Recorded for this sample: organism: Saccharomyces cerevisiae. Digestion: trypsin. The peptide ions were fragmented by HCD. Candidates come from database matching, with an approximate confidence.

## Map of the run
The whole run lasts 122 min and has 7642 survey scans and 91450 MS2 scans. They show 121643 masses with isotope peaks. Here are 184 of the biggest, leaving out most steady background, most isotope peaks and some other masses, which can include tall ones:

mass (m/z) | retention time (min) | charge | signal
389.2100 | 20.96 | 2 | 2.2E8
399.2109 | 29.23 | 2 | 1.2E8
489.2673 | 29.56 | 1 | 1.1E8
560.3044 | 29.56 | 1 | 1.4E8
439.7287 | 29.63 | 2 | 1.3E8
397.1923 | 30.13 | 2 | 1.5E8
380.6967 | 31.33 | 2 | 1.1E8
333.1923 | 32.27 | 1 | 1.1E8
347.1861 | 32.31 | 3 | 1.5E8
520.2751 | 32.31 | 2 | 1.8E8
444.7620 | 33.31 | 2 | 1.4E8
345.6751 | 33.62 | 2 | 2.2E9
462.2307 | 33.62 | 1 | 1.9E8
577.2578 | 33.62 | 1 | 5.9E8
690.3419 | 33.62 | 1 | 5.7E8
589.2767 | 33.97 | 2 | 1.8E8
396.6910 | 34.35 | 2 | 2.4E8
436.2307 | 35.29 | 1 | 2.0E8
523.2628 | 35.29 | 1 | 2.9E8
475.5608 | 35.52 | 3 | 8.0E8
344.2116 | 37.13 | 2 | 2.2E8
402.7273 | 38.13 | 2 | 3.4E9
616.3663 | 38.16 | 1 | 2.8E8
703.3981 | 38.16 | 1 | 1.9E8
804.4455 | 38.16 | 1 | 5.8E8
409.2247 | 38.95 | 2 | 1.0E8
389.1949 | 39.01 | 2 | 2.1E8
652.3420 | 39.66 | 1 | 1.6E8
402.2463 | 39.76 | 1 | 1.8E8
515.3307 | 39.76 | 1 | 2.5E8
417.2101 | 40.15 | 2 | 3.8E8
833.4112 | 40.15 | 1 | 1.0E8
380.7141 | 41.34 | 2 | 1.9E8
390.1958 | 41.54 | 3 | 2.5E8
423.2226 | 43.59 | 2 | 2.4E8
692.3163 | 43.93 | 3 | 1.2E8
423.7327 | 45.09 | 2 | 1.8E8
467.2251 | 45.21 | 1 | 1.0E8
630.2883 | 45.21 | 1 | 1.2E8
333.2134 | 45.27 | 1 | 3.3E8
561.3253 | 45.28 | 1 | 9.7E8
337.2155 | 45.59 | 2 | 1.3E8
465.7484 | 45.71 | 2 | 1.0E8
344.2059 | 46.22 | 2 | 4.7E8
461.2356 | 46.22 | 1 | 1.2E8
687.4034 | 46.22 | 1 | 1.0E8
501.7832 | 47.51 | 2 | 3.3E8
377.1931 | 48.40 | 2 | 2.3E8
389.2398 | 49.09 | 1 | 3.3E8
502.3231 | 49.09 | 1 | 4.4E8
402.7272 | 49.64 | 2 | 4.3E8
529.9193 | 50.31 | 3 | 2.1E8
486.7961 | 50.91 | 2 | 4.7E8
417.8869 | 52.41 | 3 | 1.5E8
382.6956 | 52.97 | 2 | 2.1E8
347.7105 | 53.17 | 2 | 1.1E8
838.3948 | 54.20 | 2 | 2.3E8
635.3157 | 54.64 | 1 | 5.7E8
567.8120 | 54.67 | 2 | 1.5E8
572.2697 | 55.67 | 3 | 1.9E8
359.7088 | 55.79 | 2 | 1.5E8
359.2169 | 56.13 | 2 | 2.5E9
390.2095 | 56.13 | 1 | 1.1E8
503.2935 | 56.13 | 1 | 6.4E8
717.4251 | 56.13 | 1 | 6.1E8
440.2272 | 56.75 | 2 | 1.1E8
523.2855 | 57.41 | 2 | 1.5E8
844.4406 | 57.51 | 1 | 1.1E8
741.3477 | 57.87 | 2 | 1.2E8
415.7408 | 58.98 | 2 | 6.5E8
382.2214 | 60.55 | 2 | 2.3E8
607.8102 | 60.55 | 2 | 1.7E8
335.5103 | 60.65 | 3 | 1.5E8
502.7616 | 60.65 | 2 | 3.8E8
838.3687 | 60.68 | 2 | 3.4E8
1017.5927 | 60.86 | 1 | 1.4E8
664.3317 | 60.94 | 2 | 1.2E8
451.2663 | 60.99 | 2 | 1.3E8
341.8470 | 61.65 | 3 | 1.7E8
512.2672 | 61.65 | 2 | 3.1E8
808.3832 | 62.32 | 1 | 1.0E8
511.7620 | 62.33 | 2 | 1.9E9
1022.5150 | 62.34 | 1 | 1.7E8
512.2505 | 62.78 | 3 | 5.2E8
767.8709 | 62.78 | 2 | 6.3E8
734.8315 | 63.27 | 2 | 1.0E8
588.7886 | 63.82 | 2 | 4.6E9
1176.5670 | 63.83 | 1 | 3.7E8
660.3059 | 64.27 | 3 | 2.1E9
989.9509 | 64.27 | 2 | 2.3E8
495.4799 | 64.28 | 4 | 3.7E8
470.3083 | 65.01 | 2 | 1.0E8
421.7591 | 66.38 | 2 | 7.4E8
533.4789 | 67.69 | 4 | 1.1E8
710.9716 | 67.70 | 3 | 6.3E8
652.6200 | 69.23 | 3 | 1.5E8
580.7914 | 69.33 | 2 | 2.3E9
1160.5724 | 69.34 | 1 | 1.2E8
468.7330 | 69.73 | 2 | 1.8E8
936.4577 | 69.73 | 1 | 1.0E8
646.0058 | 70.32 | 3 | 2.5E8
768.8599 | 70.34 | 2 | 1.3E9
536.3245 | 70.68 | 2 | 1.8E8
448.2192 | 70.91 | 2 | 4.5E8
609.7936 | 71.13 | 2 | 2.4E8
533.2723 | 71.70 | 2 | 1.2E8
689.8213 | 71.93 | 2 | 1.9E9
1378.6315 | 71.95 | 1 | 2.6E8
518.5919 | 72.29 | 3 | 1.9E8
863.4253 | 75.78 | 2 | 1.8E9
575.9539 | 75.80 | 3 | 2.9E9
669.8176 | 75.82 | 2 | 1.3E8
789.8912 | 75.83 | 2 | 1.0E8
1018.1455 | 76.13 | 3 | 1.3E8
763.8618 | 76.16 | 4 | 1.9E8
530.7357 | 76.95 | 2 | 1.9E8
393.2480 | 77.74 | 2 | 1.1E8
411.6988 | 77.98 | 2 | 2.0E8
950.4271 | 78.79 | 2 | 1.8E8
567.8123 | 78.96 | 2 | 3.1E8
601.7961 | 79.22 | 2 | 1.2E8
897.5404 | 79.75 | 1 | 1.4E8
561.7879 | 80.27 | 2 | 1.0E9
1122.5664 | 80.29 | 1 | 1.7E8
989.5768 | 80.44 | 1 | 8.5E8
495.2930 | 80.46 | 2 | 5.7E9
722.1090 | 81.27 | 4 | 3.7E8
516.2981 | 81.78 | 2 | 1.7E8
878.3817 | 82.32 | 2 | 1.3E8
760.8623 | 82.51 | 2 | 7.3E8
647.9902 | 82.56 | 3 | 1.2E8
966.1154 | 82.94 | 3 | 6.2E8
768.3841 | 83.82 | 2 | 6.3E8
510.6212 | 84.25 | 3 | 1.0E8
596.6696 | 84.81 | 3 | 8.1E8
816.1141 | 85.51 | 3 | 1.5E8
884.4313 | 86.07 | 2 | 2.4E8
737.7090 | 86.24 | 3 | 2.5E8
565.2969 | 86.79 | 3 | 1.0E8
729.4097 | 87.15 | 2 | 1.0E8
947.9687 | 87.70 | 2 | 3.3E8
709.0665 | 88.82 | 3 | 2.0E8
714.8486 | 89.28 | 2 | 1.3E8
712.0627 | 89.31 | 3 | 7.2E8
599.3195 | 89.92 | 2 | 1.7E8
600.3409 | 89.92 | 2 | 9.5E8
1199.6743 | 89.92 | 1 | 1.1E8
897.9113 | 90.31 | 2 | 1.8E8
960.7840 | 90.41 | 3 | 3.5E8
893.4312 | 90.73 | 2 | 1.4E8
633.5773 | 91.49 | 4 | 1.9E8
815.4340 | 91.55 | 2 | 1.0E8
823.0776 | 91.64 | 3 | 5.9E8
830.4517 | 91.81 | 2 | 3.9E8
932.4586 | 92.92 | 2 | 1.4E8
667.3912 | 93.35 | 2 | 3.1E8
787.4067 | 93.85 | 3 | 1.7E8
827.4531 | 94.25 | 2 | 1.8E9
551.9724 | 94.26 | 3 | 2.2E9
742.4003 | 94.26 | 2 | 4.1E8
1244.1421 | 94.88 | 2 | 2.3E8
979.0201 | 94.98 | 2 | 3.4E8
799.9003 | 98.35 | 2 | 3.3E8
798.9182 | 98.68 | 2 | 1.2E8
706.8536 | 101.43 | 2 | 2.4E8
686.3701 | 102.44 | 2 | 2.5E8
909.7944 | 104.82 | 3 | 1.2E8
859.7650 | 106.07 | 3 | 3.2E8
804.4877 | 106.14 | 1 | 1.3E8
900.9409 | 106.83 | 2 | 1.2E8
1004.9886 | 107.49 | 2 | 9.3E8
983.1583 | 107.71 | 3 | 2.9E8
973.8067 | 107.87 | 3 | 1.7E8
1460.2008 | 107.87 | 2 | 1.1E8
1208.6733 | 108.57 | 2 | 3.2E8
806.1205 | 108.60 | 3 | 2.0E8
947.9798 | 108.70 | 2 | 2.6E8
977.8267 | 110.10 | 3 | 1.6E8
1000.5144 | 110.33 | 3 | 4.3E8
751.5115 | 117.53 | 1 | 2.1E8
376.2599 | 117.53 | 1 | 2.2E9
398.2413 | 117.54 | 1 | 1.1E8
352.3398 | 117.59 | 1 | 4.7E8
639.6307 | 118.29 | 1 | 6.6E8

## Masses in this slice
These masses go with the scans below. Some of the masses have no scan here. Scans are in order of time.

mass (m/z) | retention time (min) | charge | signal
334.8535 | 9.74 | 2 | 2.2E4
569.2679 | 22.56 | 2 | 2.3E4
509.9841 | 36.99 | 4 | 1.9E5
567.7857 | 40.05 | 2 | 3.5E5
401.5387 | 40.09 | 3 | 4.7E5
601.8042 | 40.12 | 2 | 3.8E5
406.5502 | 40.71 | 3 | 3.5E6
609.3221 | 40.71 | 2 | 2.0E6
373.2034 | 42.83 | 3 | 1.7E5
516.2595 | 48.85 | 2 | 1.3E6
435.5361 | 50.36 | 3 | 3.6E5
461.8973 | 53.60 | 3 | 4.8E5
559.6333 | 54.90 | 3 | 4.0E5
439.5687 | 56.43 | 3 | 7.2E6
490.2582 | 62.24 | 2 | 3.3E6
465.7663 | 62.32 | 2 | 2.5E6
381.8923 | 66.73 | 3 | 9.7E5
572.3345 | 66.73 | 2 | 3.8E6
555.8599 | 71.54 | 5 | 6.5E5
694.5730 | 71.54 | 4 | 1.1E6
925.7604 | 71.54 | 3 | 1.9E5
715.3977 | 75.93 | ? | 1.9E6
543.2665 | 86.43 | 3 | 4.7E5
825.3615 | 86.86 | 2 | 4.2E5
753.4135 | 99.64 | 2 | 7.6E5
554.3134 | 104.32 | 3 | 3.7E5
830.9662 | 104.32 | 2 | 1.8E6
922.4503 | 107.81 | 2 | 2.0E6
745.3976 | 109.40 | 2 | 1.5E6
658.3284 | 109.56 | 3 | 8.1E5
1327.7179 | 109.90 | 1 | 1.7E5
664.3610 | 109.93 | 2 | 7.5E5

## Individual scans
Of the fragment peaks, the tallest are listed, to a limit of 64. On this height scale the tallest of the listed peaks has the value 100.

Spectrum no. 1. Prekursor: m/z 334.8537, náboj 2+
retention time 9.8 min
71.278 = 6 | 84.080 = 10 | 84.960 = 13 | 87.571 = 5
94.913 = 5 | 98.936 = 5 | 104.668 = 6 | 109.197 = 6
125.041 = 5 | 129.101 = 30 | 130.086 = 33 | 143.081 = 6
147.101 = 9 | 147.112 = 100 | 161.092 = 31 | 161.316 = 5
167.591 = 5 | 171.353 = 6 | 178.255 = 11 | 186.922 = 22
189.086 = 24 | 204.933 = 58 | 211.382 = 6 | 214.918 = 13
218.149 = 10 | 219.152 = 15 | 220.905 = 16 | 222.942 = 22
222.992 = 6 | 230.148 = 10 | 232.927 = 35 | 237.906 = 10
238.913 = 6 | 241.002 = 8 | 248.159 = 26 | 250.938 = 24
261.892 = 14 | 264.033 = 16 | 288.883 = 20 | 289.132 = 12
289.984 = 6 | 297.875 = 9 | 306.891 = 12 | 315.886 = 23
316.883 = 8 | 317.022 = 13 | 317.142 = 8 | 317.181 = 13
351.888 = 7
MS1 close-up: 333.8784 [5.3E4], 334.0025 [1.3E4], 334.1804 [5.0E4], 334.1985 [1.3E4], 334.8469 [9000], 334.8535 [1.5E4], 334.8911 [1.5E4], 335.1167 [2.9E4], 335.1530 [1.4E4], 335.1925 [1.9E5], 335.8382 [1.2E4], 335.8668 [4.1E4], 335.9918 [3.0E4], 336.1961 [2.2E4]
Top hit: none found

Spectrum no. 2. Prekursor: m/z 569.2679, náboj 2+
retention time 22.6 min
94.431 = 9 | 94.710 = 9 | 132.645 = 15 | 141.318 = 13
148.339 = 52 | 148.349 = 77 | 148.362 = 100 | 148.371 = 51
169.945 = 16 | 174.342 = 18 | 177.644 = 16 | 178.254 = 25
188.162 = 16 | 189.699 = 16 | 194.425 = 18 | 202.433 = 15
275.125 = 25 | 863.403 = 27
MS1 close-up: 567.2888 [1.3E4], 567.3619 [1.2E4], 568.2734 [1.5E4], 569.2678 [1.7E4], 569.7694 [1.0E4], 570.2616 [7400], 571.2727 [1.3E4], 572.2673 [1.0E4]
Top hit: HHTSAEEAQK
Posterior probability: 60%
Not ruled out: none
Fragment ions:
- b2, 275.125
- y8, 863.403

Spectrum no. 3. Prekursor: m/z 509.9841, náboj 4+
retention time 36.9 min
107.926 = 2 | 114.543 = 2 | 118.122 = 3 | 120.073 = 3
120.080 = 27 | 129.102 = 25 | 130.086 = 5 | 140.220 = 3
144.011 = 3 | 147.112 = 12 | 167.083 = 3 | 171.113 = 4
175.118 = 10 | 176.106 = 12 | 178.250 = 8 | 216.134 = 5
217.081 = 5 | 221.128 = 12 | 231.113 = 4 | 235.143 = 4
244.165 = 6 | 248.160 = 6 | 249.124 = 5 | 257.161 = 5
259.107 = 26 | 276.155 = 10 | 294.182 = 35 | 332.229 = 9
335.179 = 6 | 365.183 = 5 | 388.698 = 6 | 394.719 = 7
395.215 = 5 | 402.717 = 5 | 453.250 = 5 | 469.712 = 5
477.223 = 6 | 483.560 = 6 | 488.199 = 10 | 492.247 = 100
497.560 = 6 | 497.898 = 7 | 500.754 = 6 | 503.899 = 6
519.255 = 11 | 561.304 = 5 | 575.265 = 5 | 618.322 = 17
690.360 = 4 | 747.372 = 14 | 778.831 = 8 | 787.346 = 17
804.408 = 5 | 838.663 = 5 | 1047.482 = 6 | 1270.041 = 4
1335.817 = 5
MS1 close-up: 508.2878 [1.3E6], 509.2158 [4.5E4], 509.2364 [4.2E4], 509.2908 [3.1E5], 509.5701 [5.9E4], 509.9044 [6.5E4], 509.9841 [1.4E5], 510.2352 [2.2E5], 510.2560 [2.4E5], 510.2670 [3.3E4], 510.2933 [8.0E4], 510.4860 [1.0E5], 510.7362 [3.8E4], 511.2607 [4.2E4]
Top hit: FTSKPQDENNEEGNN[Deamidated]GKK
Posterior probability: 80%
Not ruled out: FTSKPQDENNEEGN[Deamidated]NGKK (10%)
The site of the modification is ambiguous.
Fragment ions (top candidate):
- immonium F, 120.080
- y1-H2O, 129.102
- y1-NH3, 130.086
- y1, 147.112
- a2, 221.128
- b2-H2O, 231.113
- b2, 249.124
- y3, 332.229
- y7-H2O^2, 365.183
- b5, 561.304
- y6, 618.322
- y7, 747.372
- y14-NH3^2, 778.831
- y14^2, 787.346
- b9, 1047.482

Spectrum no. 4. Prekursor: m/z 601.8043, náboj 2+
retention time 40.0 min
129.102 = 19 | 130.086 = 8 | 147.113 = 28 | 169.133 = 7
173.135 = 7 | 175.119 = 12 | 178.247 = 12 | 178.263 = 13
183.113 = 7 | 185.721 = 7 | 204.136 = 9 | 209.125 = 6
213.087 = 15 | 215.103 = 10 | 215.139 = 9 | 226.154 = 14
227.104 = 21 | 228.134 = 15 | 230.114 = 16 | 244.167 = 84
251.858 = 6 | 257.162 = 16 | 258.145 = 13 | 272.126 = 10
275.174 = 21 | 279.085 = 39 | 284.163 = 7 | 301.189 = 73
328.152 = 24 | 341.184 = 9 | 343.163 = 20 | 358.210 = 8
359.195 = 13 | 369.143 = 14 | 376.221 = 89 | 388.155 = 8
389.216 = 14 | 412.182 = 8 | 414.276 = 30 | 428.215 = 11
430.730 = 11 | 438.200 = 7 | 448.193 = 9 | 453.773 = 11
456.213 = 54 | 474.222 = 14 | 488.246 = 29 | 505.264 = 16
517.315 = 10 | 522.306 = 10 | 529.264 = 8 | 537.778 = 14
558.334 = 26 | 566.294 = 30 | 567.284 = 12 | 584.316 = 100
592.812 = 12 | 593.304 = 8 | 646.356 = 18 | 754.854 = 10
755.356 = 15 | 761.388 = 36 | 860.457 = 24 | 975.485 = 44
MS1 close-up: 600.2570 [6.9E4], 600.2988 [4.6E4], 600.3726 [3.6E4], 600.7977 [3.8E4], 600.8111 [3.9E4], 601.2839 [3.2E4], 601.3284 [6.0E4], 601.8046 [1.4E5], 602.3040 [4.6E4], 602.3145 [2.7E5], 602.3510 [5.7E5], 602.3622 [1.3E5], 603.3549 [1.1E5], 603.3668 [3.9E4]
Top hit: AGVDVDEKGQGK
Posterior probability: 99%
Not ruled out: none
Fragment ions:
- y1-H2O, 129.102
- y1-NH3, 130.086
- y1, 147.113
- y2, 204.136
- b3, 228.134
- internal GVD, 272.126
- b4, 343.163
- y4, 389.216
- y8^2, 430.730
- y9^2, 488.246
- y5, 517.315
- y10-NH3^2, 529.264
- y10^2, 537.778
- y11^2, 566.294
- p-H2O^2, 592.812
- p-NH3^2, 593.304
- y6, 646.356
- y7, 761.388
- y8, 860.457
- y9, 975.485

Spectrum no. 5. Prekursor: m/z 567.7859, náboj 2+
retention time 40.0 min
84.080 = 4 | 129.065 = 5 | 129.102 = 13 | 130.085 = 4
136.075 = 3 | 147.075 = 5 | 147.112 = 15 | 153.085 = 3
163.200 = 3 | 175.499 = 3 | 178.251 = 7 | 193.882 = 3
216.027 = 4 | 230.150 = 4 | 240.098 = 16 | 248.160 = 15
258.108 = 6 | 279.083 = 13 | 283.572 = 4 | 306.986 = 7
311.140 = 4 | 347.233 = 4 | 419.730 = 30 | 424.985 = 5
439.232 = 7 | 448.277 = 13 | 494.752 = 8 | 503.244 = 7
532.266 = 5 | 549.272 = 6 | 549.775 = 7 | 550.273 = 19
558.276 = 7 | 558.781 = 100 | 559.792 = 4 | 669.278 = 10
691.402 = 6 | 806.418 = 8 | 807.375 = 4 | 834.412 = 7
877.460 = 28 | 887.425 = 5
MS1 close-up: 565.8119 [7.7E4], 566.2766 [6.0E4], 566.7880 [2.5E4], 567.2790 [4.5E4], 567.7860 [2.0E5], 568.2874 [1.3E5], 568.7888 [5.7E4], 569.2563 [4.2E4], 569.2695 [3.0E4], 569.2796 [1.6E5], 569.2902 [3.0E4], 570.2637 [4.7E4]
Top hit: EQADKDTVTK
Posterior probability: 99%
Not ruled out: none
Fragment ions:
- immonium K-NH3, 84.080
- y1-H2O, 129.102
- y1-NH3, 130.085
- y1, 147.112
- y2-H2O, 230.150
- b2-H2O, 240.098
- y2, 248.160
- b2, 258.108
- b3-H2O, 311.140
- y3, 347.233
- y8^2, 439.232
- y4, 448.277
- y9-NH3^2, 494.752
- p-H2O^2, 558.781
- b6-H2O, 669.278
- y6, 691.402
- y7, 806.418
- y8, 877.460
- b8, 887.425

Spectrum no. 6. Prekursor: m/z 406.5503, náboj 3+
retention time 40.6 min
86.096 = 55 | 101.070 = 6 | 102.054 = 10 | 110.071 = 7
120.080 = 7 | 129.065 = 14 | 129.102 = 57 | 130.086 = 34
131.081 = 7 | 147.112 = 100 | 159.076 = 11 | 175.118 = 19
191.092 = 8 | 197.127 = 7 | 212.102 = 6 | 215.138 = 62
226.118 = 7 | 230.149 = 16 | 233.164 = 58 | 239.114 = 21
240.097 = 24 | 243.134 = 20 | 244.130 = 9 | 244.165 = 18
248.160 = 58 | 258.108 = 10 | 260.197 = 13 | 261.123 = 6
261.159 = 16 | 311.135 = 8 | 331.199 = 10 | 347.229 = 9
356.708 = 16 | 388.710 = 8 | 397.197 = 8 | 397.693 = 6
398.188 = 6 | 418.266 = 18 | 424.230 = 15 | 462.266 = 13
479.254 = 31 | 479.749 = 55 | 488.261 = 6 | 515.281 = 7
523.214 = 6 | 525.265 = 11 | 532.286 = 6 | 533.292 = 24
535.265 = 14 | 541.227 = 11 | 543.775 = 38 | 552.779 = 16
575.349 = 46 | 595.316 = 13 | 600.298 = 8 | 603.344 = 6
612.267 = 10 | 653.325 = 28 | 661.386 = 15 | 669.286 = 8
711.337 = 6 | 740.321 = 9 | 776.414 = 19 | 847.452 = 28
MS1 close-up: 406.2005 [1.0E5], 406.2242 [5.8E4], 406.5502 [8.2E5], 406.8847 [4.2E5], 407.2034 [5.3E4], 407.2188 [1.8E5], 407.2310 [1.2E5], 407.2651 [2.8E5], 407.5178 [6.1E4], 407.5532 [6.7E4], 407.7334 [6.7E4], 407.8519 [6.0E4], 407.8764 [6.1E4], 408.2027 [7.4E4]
Top hit: LEQADKDAVTK
Posterior probability: 99%
Not ruled out: none
Fragment ions:
- immonium L/I, 86.096
- immonium Q, 101.070
- immonium E, 102.054
- y1-H2O, 129.102
- y1-NH3, 130.086
- y1, 147.112
- a2, 215.138
- y2-H2O, 230.149
- internal EQ-H2O, 240.097
- b2, 243.134
- internal DK, 244.130
- y2, 248.160
- internal EQ, 258.108
- y6^2, 331.199
- y3, 347.229
- y7^2, 388.710
- y4, 418.266
- y8^2, 424.230
- y9-H2O^2, 479.254
- y9-NH3^2, 479.749
- y9^2, 488.261
- y5-H2O, 515.281
- y5, 533.292
- y10-H2O^2, 543.775
- y10^2, 552.779
- y6, 661.386
- y7, 776.414
- y8, 847.452

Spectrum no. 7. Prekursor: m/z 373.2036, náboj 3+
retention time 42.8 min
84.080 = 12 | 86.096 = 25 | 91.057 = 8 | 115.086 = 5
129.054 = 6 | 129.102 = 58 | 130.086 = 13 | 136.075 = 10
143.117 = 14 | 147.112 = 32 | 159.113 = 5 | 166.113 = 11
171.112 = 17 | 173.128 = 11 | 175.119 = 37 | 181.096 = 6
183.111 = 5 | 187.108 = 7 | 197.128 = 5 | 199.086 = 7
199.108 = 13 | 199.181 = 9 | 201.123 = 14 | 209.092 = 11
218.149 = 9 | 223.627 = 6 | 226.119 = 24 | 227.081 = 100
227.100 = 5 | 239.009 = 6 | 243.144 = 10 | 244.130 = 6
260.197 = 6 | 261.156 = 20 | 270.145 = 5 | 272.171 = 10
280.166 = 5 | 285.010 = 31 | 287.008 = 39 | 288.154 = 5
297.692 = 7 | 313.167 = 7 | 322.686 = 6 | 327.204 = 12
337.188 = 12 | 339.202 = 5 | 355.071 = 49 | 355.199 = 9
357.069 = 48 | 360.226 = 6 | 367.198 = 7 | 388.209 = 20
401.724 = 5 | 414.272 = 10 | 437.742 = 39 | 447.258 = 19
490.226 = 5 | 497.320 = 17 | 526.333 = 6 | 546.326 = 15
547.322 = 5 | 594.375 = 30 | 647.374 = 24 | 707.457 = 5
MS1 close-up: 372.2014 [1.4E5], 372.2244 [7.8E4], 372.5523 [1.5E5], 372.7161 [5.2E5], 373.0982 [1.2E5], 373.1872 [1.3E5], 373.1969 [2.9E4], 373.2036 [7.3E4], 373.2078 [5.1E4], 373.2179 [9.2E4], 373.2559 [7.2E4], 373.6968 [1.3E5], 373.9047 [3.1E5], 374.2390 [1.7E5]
Top hit: DKVSLEDRR
Posterior probability: 99%
Not ruled out: none
Fragment ions:
- immonium K-NH3, 84.080
- immonium L/I, 86.096
- y2^2, 166.113
- y1, 175.119
- y3^2, 223.627
- b2-H2O, 226.119
- b2-NH3, 227.100
- b2, 244.130
- y4^2, 288.154
- p-H2O^3, 367.198
- y6^2, 388.209
- y7^2, 437.742
Probable second peptide in the scan: GINKIPPKPR (3+), giving b2 171.112, y2 272.171, y4 497.320, b5 526.333, y5 594.375, y6 707.457

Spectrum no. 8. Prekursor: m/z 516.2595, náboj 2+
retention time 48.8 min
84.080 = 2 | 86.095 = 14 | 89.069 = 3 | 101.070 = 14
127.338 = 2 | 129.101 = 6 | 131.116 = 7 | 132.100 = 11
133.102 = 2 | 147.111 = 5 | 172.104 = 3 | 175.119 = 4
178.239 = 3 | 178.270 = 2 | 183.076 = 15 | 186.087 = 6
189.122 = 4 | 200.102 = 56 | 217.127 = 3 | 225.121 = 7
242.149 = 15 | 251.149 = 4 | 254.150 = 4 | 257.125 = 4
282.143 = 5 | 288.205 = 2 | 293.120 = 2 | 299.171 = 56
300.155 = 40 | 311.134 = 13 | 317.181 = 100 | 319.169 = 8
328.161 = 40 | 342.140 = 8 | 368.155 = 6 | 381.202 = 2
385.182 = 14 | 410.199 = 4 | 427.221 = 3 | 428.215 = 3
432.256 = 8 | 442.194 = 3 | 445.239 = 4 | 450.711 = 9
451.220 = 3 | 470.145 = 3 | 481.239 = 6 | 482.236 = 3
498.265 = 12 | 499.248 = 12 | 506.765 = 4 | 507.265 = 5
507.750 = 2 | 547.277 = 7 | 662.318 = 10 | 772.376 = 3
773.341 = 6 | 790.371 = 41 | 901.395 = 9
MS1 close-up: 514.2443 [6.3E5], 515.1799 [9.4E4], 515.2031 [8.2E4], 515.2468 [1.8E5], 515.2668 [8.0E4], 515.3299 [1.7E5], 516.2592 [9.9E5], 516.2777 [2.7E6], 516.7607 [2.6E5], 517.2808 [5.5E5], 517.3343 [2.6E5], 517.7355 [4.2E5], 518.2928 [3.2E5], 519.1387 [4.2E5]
Top hit: LQQDDIGSR
Posterior probability: 99%
Not ruled out: none
Fragment ions:
- immonium L/I, 86.095
- immonium Q, 101.070
- y1, 175.119
- b2-NH3, 225.121
- b2, 242.149
- y3, 319.169
- y4, 432.256
- y8-H2O^2, 450.711
- p-NH3^2, 507.750
- y5, 547.277
- y6, 662.318
- y7-NH3, 773.341
- y7, 790.371
- y8-NH3, 901.395

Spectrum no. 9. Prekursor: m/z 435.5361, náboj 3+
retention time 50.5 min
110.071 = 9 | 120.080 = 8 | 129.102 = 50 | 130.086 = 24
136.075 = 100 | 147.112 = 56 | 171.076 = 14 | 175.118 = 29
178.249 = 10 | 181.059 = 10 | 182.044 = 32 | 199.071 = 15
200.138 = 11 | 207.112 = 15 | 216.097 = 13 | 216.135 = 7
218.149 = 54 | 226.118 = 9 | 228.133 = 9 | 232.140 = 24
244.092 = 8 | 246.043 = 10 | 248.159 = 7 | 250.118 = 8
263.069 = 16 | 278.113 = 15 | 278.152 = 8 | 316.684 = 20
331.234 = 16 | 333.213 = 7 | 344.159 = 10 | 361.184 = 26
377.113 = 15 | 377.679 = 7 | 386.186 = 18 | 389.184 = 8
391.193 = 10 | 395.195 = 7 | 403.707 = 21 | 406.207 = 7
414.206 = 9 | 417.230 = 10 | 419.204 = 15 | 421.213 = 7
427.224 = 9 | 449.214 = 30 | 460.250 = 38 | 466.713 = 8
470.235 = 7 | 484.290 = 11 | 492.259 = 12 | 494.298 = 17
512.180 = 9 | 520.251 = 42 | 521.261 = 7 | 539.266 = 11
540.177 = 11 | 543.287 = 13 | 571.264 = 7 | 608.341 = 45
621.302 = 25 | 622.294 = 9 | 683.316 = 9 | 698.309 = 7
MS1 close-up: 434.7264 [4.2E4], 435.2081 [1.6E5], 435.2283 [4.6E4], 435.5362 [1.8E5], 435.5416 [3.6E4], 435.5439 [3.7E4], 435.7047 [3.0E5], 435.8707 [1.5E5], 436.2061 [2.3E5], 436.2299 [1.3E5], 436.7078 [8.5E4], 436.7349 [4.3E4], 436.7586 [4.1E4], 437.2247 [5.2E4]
Top hit: YKENYM[Oxidation]VEGR
Posterior probability: 99%
Not ruled out: none
Fragment ions:
- immonium Y, 136.075
- y1, 175.118
- y2, 232.140
- y3-NH3, 344.159
- y3, 361.184
- b3, 421.213
- y4, 460.250
- y9-CH4SO^2, 539.266
- y5-CH4SO, 543.287
- y9^2, 571.264
- b5, 698.309
Probable second peptide in the scan: DM[Oxidation]NYIAK (2+), giving y1 147.112, y2 218.149, b2 263.069, y3 331.234, b3 377.113, y4 494.298, b4 540.177, y5 608.341

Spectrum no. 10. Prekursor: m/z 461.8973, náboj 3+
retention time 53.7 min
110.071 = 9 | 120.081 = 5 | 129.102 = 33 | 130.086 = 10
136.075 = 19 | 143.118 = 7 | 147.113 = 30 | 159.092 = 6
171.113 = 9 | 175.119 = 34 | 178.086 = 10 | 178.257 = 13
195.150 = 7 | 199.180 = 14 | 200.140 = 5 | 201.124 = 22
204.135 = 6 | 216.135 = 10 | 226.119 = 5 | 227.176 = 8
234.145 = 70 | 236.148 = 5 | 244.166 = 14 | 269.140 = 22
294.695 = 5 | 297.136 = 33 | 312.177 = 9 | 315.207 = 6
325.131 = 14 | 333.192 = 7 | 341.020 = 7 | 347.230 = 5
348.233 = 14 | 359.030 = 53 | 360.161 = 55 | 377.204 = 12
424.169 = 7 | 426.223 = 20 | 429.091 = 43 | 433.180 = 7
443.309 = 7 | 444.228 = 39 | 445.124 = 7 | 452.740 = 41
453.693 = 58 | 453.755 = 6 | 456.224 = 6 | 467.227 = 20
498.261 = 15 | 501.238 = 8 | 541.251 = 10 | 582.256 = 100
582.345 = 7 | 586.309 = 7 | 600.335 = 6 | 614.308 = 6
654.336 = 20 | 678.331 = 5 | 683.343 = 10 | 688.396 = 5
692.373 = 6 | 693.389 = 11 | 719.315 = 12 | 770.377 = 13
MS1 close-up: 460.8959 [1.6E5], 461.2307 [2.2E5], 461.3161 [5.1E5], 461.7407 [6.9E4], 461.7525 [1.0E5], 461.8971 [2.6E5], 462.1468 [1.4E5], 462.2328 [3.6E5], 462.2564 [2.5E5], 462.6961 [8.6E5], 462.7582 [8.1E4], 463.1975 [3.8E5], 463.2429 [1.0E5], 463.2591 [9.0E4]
Top hit: KENELSGQWHR
Posterior probability: 90%
Not ruled out: none
Fragment ions:
- immonium H, 110.071
- immonium W, 159.092
- y1, 175.119
- b3-NH3^2, 178.086
- y2, 312.177
- p-NH3^3, 456.224
- y3, 498.261
- b4, 501.238
- b5, 614.308
- y5, 683.343
- y6, 770.377
Probable second peptide in the scan: GLVLDHGGR (2+), giving b2 171.113, y4 426.223, y5 541.251, y6 654.336, b7 692.373

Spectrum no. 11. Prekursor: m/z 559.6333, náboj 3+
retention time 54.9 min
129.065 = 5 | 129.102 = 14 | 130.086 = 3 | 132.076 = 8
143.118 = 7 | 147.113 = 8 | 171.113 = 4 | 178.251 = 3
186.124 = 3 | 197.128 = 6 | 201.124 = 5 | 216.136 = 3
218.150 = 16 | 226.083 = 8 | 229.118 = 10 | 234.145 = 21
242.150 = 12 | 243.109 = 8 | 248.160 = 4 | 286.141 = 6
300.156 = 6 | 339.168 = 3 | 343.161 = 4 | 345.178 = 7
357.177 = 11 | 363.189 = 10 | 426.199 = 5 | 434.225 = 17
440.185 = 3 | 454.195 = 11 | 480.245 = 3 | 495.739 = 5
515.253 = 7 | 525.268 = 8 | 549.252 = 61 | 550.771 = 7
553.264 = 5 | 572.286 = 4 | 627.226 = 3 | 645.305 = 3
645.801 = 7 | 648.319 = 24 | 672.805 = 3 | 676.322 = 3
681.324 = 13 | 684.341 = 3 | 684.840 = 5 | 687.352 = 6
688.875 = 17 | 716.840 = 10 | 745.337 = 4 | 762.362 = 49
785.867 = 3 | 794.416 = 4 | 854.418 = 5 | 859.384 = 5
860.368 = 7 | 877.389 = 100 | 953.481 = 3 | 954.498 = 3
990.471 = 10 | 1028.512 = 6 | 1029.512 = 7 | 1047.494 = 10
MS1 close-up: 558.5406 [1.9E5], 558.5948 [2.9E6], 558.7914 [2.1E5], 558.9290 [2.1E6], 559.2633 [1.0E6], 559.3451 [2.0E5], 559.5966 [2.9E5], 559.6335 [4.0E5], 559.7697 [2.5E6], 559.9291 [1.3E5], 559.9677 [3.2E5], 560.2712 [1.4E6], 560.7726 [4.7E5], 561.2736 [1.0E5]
Top hit: DGKPVVQVEYKGETK
Posterior probability: 90%
Not ruled out: none
Fragment ions:
- y1-H2O, 129.102
- y1-NH3, 130.086
- y1, 147.113
- y2, 248.160
- y6^2, 363.189
- y4, 434.225
- b5-NH3, 480.245
- y12^2, 688.875
- y7, 854.418
- y8, 953.481
Probable second peptide in the scan: AGLDNVDAESK (2+), giving b2 129.065, y2 234.145, b3 242.150, b4 357.177, y5 549.252, y6 648.319, y7 762.362, y8 877.389, y9 990.471, y10 1047.494

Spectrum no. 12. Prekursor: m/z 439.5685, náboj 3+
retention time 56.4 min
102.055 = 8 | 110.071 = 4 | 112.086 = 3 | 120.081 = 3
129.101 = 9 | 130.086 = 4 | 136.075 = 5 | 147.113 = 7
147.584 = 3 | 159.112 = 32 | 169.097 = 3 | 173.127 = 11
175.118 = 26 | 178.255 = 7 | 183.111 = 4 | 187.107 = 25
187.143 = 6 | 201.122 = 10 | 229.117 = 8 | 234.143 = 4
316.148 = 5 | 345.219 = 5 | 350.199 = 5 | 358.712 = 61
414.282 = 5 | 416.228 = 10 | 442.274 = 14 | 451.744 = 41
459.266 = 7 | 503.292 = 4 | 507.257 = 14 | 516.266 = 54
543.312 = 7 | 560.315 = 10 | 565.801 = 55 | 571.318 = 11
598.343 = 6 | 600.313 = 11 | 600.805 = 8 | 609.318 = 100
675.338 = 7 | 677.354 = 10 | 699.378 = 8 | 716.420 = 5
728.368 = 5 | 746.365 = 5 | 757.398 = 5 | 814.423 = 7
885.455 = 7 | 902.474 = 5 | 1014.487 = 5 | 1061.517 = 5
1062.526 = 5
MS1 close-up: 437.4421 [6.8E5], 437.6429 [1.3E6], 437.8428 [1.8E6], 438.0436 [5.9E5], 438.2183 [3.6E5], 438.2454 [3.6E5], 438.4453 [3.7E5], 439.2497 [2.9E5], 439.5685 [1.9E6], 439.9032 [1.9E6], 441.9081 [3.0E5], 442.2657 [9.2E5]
Top hit: VTVDADIDDILK
Posterior probability: 50%
Not ruled out: none
Fragment ions:
- y1-H2O, 129.101
- y1-NH3, 130.086
- y1, 147.113
- a2, 173.127
- b2-H2O, 183.111
- y3^2, 187.143
- b2, 201.122
- internal DI, 229.117
- internal TVD, 316.148
- y6-NH3^2, 350.199
- y6^2, 358.712
- y7^2, 416.228
- y8^2, 451.744
- y11-H2O^2, 600.313
- y11-NH3^2, 600.805
- y11^2, 609.318
- y6, 716.420
- y7-NH3, 814.423
- y8-NH3, 885.455
- y8, 902.474

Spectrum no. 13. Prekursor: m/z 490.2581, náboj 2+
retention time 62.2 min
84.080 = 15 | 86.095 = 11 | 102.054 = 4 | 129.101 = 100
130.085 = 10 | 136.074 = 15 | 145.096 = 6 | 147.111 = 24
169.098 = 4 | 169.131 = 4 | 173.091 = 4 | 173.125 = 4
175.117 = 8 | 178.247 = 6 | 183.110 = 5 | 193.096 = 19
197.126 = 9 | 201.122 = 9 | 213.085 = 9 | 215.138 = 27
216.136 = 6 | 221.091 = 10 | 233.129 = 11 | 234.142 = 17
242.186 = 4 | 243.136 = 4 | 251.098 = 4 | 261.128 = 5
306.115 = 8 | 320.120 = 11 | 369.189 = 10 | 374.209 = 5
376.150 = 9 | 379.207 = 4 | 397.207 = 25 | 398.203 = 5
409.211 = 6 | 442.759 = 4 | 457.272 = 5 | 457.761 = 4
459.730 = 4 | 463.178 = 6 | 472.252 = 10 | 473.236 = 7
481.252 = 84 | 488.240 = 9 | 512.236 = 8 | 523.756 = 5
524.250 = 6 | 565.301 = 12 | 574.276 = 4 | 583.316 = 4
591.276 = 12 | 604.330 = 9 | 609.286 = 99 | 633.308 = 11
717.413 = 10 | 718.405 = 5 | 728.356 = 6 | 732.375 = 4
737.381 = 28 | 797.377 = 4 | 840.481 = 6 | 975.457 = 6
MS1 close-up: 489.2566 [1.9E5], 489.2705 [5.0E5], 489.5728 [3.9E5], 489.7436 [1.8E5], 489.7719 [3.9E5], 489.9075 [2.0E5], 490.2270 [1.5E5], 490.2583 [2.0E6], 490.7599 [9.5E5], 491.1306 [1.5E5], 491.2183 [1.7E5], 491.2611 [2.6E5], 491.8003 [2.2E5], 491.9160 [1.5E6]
Top hit: ELKPDYSK
Posterior probability: 99%
Not ruled out: none
Fragment ions:
- immonium K-NH3, 84.080
- immonium L/I, 86.095
- a1, 102.054
- y1-H2O, 129.101
- y1-NH3, 130.085
- immonium Y, 136.074
- y1, 147.111
- internal PD, 213.085
- a2, 215.138
- y2-H2O, 216.136
- y2, 234.142
- internal LK, 242.186
- b2, 243.136
- y6^2, 369.189
- internal PDY, 376.150
- y3, 397.207
- internal PDYS, 463.178
- p-H2O^2, 481.252
- y4, 512.236
- b5-H2O, 565.301
- b5, 583.316
- y5-H2O, 591.276
- y5, 609.286
- b6-H2O, 728.356
- y6, 737.381

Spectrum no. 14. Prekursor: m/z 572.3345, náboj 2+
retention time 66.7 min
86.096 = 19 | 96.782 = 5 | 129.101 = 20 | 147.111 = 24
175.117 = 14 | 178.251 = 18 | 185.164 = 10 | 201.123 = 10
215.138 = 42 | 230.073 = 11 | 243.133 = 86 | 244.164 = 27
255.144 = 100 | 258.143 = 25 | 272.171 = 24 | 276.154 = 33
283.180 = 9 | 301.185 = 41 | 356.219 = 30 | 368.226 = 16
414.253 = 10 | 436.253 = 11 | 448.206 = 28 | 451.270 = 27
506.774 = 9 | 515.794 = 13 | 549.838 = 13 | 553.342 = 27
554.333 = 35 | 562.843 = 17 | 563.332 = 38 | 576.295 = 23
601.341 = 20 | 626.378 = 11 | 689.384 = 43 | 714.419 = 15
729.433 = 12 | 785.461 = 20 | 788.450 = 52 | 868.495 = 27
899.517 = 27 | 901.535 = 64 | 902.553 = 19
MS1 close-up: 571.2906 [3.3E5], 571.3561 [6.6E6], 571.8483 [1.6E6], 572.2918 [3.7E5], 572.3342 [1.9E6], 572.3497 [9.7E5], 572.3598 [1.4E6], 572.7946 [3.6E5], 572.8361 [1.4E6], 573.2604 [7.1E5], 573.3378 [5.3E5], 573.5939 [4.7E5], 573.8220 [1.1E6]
Top hit: LEIVLKGDEK
Posterior probability: 99%
Not ruled out: none
Fragment ions:
- immonium L/I, 86.096
- y1-H2O, 129.101
- y1, 147.111
- a2, 215.138
- b2, 243.133
- y2-H2O, 258.143
- y2, 276.154
- b3, 356.219
- y4, 448.206
- y8^2, 451.270
- y9^2, 515.794
- p-H2O^2, 563.332
- y5, 576.295
- y6, 689.384
- y7, 788.450
- y8, 901.535

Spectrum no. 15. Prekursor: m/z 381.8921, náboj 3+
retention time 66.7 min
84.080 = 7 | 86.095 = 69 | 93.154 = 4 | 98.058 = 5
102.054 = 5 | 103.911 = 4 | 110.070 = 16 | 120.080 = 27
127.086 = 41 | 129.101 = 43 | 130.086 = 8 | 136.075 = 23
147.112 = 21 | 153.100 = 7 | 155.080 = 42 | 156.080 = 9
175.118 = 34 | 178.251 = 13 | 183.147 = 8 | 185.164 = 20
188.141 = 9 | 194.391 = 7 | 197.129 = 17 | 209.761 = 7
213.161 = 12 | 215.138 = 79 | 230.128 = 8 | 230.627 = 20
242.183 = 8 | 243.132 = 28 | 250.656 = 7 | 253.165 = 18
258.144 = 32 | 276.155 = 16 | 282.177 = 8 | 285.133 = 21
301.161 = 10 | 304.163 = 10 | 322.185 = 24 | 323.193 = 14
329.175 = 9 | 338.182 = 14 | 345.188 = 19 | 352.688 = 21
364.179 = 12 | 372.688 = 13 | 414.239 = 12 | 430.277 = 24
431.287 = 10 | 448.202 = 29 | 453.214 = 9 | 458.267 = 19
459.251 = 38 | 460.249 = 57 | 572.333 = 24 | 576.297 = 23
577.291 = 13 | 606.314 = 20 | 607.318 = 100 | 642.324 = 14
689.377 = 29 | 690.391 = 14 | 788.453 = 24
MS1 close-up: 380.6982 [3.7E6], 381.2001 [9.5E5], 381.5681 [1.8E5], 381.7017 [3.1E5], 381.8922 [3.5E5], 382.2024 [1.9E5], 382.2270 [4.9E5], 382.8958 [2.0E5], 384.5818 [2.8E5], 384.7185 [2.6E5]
The same neutral mass as scan 14, in a different charge state and at about the same time. Recurring here: scan 14's b2, y1, y2, y4, y5, y6 and y7.
Top hit: LEIVLKGDEK
Posterior probability: 99%
Not ruled out: none
Fragment ions:
- immonium K-NH3, 84.080
- immonium L/I, 86.095
- immonium E, 102.054
- y1-H2O, 129.101
- y1-NH3, 130.086
- y1, 147.112
- a2, 215.138
- b2, 243.132
- y2-H2O, 258.144
- y2, 276.155
- y6^2, 345.188
- y4, 448.202
- p^2, 572.333
- y5, 576.297
- y6, 689.377
- y7, 788.453

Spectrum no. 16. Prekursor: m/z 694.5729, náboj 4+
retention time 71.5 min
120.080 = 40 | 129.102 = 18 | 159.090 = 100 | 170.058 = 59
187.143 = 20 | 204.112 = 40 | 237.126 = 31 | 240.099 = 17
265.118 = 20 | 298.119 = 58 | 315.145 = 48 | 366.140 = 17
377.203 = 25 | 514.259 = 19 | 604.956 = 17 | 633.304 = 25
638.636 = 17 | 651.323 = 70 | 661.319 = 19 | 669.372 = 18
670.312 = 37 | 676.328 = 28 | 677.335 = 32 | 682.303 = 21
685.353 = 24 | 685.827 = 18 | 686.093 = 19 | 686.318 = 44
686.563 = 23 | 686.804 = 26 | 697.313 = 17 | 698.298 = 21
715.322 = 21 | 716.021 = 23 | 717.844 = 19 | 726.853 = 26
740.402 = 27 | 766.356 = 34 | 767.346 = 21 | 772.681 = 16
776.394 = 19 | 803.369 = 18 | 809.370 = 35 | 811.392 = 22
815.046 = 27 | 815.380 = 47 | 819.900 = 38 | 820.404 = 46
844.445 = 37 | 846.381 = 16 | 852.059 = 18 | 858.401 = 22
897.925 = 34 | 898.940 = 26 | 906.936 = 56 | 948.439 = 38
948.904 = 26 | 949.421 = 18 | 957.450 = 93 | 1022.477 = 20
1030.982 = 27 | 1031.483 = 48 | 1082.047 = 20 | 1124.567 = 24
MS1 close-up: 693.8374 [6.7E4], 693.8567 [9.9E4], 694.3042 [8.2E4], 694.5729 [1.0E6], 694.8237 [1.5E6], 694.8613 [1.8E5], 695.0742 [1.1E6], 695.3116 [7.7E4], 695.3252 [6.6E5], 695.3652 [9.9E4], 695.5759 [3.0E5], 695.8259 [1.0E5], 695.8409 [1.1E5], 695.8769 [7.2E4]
Top hit: WQQGNTFTC[+71.0371]SVLHEGLHN[+0.9840]HHTEK
Posterior probability: 90%
Not ruled out: none
Fragment ions:
- immonium F, 120.080
- y1-H2O, 129.102
- immonium W, 159.090
- b2-NH3, 298.119
- b2, 315.145
- y3, 377.203
- y4, 514.259
- y15^3, 604.956
- y5-H2O, 633.304
- y16^3, 638.636
- y5, 651.323
- y11^2, 670.312
- b6-H2O, 697.313
- b6-NH3, 698.298
- b6, 715.322
- y12-H2O^2, 717.844
- y12^2, 726.853
- y6, 766.356
- y13^2, 776.394
- y14-NH3^2, 811.392
- y14^2, 819.900
- y14^2+i, 820.404
- y15-H2O^2, 897.925
- y15^2, 906.936
- y16-H2O^2, 948.439
- y16^2, 957.450
- y17-NH3^2, 1022.477
- y17^2, 1030.982
- y17^2+i, 1031.483

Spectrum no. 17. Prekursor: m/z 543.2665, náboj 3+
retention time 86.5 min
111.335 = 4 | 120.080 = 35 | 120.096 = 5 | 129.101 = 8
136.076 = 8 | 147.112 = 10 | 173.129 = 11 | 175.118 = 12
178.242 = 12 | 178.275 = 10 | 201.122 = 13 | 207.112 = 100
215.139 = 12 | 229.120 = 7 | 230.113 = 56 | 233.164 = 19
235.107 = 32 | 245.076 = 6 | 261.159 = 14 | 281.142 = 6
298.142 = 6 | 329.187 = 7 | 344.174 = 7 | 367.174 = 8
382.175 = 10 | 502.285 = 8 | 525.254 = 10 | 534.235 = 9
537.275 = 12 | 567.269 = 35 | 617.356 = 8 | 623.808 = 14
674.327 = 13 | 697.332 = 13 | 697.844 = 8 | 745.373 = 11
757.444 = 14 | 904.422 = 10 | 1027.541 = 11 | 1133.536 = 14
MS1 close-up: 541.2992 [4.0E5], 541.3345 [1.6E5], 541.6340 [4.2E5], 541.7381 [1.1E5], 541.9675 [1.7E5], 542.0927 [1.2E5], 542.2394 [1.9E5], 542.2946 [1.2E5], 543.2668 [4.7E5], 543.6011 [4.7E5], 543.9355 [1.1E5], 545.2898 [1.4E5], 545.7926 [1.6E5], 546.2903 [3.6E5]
Top hit: SFFLSSDVAHAVHPN
Posterior probability: 99%
Not ruled out: none
Fragment ions:
- immonium F, 120.080
- internal LS-CO, 173.129
- internal LS, 201.122
- a2, 207.112
- y2, 230.113
- internal FL-CO, 233.164
- b2, 235.107
- internal FL, 261.159
- y3, 367.174
- b3, 382.175
- y5, 537.275
- y11^2, 567.269
- y12^2, 623.808
- y6, 674.327
- y7, 745.373
- y11, 1133.536

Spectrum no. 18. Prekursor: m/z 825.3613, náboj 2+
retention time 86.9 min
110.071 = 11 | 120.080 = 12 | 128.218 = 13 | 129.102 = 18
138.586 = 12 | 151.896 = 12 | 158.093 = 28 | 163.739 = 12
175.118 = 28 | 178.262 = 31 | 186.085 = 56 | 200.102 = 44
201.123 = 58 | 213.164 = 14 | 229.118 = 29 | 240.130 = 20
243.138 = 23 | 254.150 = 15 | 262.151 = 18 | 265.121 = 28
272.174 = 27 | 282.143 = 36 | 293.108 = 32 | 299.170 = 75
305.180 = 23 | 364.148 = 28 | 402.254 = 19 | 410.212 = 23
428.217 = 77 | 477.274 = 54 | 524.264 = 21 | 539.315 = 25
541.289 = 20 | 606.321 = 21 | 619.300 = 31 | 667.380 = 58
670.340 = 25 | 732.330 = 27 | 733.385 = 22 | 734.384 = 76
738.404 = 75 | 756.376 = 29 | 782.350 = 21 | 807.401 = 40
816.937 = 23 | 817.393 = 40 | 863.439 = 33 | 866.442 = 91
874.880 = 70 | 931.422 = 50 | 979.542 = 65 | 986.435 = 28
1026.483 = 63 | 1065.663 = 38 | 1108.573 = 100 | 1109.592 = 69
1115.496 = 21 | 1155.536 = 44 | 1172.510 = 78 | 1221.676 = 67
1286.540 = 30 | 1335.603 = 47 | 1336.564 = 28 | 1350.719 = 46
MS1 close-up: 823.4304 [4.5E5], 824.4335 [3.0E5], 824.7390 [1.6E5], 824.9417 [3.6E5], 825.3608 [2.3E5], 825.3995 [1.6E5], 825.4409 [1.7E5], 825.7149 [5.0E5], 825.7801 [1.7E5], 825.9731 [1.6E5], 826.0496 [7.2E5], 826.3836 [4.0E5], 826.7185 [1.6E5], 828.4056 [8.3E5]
Top hit: EYAMEYEPEFVSR
Posterior probability: 99%
Not ruled out: none
Fragment ions:
- immonium F, 120.080
- y1-NH3, 158.093
- y1, 175.118
- y2, 262.151
- a2, 265.121
- b2, 293.108
- b3, 364.148
- y6, 734.384
- y7, 863.439
- y8, 1026.483
- y9, 1155.536

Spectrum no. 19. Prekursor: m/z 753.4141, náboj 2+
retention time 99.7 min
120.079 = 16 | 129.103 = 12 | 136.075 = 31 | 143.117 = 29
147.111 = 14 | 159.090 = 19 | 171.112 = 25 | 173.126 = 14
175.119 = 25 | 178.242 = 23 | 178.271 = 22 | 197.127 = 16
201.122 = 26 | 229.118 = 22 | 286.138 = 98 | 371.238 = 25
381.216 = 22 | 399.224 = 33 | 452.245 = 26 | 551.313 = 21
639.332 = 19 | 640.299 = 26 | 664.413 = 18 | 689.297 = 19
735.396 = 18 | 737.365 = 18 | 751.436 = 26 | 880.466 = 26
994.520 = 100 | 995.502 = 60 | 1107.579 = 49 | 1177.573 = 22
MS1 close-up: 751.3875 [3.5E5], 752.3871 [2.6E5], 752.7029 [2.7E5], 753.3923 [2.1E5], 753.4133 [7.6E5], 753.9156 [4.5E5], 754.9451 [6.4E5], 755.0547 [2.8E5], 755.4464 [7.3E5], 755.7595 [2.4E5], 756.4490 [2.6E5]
Top hit: GIDLINESLVAAYK
Posterior probability: 99%
Not ruled out: none
Fragment ions:
- y1-H2O, 129.103
- immonium Y, 136.075
- a2, 143.117
- y1, 147.111
- b2, 171.112
- internal SL-CO, 173.126
- internal SL, 201.122
- internal ID, 229.118
- b3, 286.138
- y3, 381.216
- b4, 399.224
- y4, 452.245
- y5, 551.313
- y6, 664.413
- y7, 751.436
- y8, 880.466
- y9, 994.520

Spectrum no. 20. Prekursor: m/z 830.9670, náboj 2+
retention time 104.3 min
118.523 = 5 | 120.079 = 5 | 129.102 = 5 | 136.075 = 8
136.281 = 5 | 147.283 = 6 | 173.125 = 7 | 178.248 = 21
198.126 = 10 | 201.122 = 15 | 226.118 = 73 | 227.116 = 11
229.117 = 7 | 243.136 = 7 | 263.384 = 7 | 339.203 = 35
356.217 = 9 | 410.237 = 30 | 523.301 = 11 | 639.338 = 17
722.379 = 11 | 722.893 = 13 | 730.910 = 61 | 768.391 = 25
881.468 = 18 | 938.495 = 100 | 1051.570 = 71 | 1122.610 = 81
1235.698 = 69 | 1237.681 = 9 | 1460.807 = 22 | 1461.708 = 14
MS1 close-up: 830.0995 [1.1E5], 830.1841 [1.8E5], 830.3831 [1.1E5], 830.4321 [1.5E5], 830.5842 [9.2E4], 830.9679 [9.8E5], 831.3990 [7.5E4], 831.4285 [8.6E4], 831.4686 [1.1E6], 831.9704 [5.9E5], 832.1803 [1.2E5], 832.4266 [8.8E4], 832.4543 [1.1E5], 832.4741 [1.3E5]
Top hit: VTPQLALGLETLYSR
Posterior probability: 99%
Not ruled out: none
Fragment ions:
- immonium Y, 136.075
- b2, 201.122
- internal PQ, 226.118
- internal PQL, 339.203
- internal PQLA, 410.237
- y5, 639.338
- y13^2, 730.910
- y6, 768.391
- y7, 881.468
- y8, 938.495
- y9, 1051.570
- y10, 1122.610
- y11, 1235.698
- y13, 1460.807

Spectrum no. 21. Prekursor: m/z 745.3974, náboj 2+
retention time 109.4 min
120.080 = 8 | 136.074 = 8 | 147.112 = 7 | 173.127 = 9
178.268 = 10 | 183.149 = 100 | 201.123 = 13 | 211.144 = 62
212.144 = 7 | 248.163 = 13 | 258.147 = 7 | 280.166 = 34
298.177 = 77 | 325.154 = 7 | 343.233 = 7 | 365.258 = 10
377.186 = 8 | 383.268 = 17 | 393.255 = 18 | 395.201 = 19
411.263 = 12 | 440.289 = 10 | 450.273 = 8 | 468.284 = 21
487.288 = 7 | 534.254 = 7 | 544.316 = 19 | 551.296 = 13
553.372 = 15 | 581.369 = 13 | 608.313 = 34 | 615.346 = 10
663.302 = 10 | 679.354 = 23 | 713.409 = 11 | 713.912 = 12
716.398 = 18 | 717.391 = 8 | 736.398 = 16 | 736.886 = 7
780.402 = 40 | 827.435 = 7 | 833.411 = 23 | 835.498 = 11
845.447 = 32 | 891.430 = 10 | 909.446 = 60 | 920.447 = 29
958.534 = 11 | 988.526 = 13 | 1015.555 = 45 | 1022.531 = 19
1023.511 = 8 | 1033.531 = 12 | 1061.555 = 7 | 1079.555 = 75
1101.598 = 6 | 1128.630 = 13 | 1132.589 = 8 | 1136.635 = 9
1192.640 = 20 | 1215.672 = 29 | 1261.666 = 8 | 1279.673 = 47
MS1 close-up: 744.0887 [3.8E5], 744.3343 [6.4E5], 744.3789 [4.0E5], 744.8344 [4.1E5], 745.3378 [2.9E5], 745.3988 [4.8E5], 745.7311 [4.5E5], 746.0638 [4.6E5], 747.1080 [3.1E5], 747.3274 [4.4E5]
Top hit: PLSLGIETAGGVM[Oxidation]TK
Posterior probability: 99%
Not ruled out: none
Fragment ions:
- y1, 147.112
- a2, 183.149
- b2, 211.144
- y2, 248.163
- internal SLG, 258.147
- b3-H2O, 280.166
- b3, 298.177
- y3-H2O, 377.186
- a4, 383.268
- b4-H2O, 393.255
- y3, 395.201
- b4, 411.263
- a5, 440.289
- b5-H2O, 450.273
- b5, 468.284
- y6-CH4SO, 544.316
- y5, 551.296
- b6, 581.369
- y6, 608.313
- y7, 679.354
- p-CH4SO^2, 713.409
- p-CH4SO^2+i, 713.912
- y8-CH4SO, 716.398
- p-H2O^2, 736.398
- p-NH3^2, 736.886
- y8, 780.402
- y9-CH4SO, 845.447
- y9-H2O, 891.430
- y9, 909.446
- y10-CH4SO, 958.534
- y11-CH4SO, 1015.555
- y10, 1022.531
- y11-H2O, 1061.555
- y11, 1079.555
- y12, 1192.640
- y13-CH4SO, 1215.672
- y13-H2O, 1261.666
- y13, 1279.673

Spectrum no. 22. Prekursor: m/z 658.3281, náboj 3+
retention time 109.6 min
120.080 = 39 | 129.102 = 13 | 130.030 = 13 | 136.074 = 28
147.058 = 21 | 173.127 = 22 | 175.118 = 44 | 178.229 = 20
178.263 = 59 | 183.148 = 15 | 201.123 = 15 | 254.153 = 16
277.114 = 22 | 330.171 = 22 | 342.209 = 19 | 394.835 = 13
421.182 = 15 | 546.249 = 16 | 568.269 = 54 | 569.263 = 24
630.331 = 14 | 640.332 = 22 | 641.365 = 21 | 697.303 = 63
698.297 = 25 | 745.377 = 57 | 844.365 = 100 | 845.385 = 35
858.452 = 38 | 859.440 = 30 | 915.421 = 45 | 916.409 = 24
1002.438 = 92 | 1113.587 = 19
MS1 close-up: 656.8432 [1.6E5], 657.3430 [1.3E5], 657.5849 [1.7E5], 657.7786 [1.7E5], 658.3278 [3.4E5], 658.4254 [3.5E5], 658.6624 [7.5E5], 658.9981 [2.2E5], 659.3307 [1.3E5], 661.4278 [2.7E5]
Top hit: AKSELSEILSAFEFMDR
Posterior probability: 99%
Not ruled out: none
Fragment ions:
- immonium F, 120.080
- internal LS-CO, 173.127
- y1, 175.118
- internal LS, 201.123
- y3, 421.182
- b12-NH3^2, 630.331
- y5, 697.303
- b7, 745.377
- y6, 844.365
- b8, 858.452
- y7, 915.421
- y8, 1002.438

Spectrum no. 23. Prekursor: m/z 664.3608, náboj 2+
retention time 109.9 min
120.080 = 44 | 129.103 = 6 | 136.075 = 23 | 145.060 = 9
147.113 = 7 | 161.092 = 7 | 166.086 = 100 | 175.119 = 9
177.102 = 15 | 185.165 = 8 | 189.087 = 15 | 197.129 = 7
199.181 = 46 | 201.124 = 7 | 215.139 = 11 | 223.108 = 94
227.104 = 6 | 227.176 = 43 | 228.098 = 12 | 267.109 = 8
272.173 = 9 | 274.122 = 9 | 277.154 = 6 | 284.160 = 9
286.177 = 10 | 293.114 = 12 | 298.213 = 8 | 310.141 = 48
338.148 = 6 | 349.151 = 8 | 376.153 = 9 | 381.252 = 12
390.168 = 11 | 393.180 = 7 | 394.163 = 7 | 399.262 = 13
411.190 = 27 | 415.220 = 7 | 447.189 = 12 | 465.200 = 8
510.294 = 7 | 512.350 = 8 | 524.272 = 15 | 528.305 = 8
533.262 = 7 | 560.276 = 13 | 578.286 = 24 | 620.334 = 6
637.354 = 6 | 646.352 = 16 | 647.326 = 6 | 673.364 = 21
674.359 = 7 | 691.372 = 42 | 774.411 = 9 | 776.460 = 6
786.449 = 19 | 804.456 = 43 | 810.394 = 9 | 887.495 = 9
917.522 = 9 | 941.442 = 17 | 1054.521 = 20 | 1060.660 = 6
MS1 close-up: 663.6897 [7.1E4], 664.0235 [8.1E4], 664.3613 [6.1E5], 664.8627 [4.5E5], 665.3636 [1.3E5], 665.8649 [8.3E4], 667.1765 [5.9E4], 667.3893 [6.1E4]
Top hit: LLYETALLTSGF
Posterior probability: 99%
Not ruled out: none
Fragment ions:
- immonium F, 120.080
- immonium Y, 136.075
- internal SG, 145.060
- internal TS-CO, 161.092
- y1, 166.086
- internal TS, 189.087
- internal LT-H2O, 197.129
- a2, 199.181
- internal LT, 215.139
- y2, 223.108
- b2, 227.176
- internal LY, 277.154
- internal TAL, 286.177
- internal YE, 293.114
- internal ALL, 298.213
- y3, 310.141
- internal YET-H2O, 376.153
- y4-H2O, 393.180
- internal YET, 394.163
- internal TALL, 399.262
- y4, 411.190
- internal ETAL, 415.220
- internal YETA, 465.200
- y5, 524.272
- b5, 620.334
- y6, 637.354
- b6-H2O, 673.364
- b6, 691.372
- a7, 776.460
- b7-H2O, 786.449
- b7, 804.456
- b8, 917.522

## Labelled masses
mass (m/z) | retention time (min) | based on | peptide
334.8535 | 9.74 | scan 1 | no label
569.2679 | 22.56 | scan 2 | HHTSAEEAQK (uncertain)
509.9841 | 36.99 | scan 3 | FTSKPQDENNEEGNN[Deamidated]GKK (site uncertain)
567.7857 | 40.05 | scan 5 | EQADKDTVTK
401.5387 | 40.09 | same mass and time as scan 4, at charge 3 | AGVDVDEKGQGK
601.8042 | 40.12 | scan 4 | AGVDVDEKGQGK
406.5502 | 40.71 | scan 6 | LEQADKDAVTK
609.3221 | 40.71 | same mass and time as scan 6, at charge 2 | LEQADKDAVTK
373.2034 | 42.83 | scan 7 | DKVSLEDRR
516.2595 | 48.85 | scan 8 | LQQDDIGSR
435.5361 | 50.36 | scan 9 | YKENYM[Oxidation]VEGR
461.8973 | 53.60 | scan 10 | KENELSGQWHR
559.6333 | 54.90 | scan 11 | DGKPVVQVEYKGETK
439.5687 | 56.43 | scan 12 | VTVDADIDDILK (uncertain)
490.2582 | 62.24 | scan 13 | ELKPDYSK
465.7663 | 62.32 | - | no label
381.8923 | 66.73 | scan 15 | LEIVLKGDEK
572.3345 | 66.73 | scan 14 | LEIVLKGDEK
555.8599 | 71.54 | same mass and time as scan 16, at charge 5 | WQQGNTFTC[+71.0371]SVLHEGLHN[+0.9840]HHTEK
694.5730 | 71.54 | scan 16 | WQQGNTFTC[+71.0371]SVLHEGLHN[+0.9840]HHTEK
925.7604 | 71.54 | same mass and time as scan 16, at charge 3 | WQQGNTFTC[+71.0371]SVLHEGLHN[+0.9840]HHTEK
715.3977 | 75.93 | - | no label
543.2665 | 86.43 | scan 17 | SFFLSSDVAHAVHPN
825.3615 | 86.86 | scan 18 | EYAMEYEPEFVSR
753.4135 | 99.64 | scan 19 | GIDLINESLVAAYK
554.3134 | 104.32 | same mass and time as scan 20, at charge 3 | VTPQLALGLETLYSR
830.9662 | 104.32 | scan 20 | VTPQLALGLETLYSR
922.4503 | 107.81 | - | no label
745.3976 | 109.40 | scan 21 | PLSLGIETAGGVM[Oxidation]TK
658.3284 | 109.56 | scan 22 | AKSELSEILSAFEFMDR
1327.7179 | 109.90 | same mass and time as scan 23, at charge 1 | LLYETALLTSGF
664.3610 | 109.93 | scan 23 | LLYETALLTSGF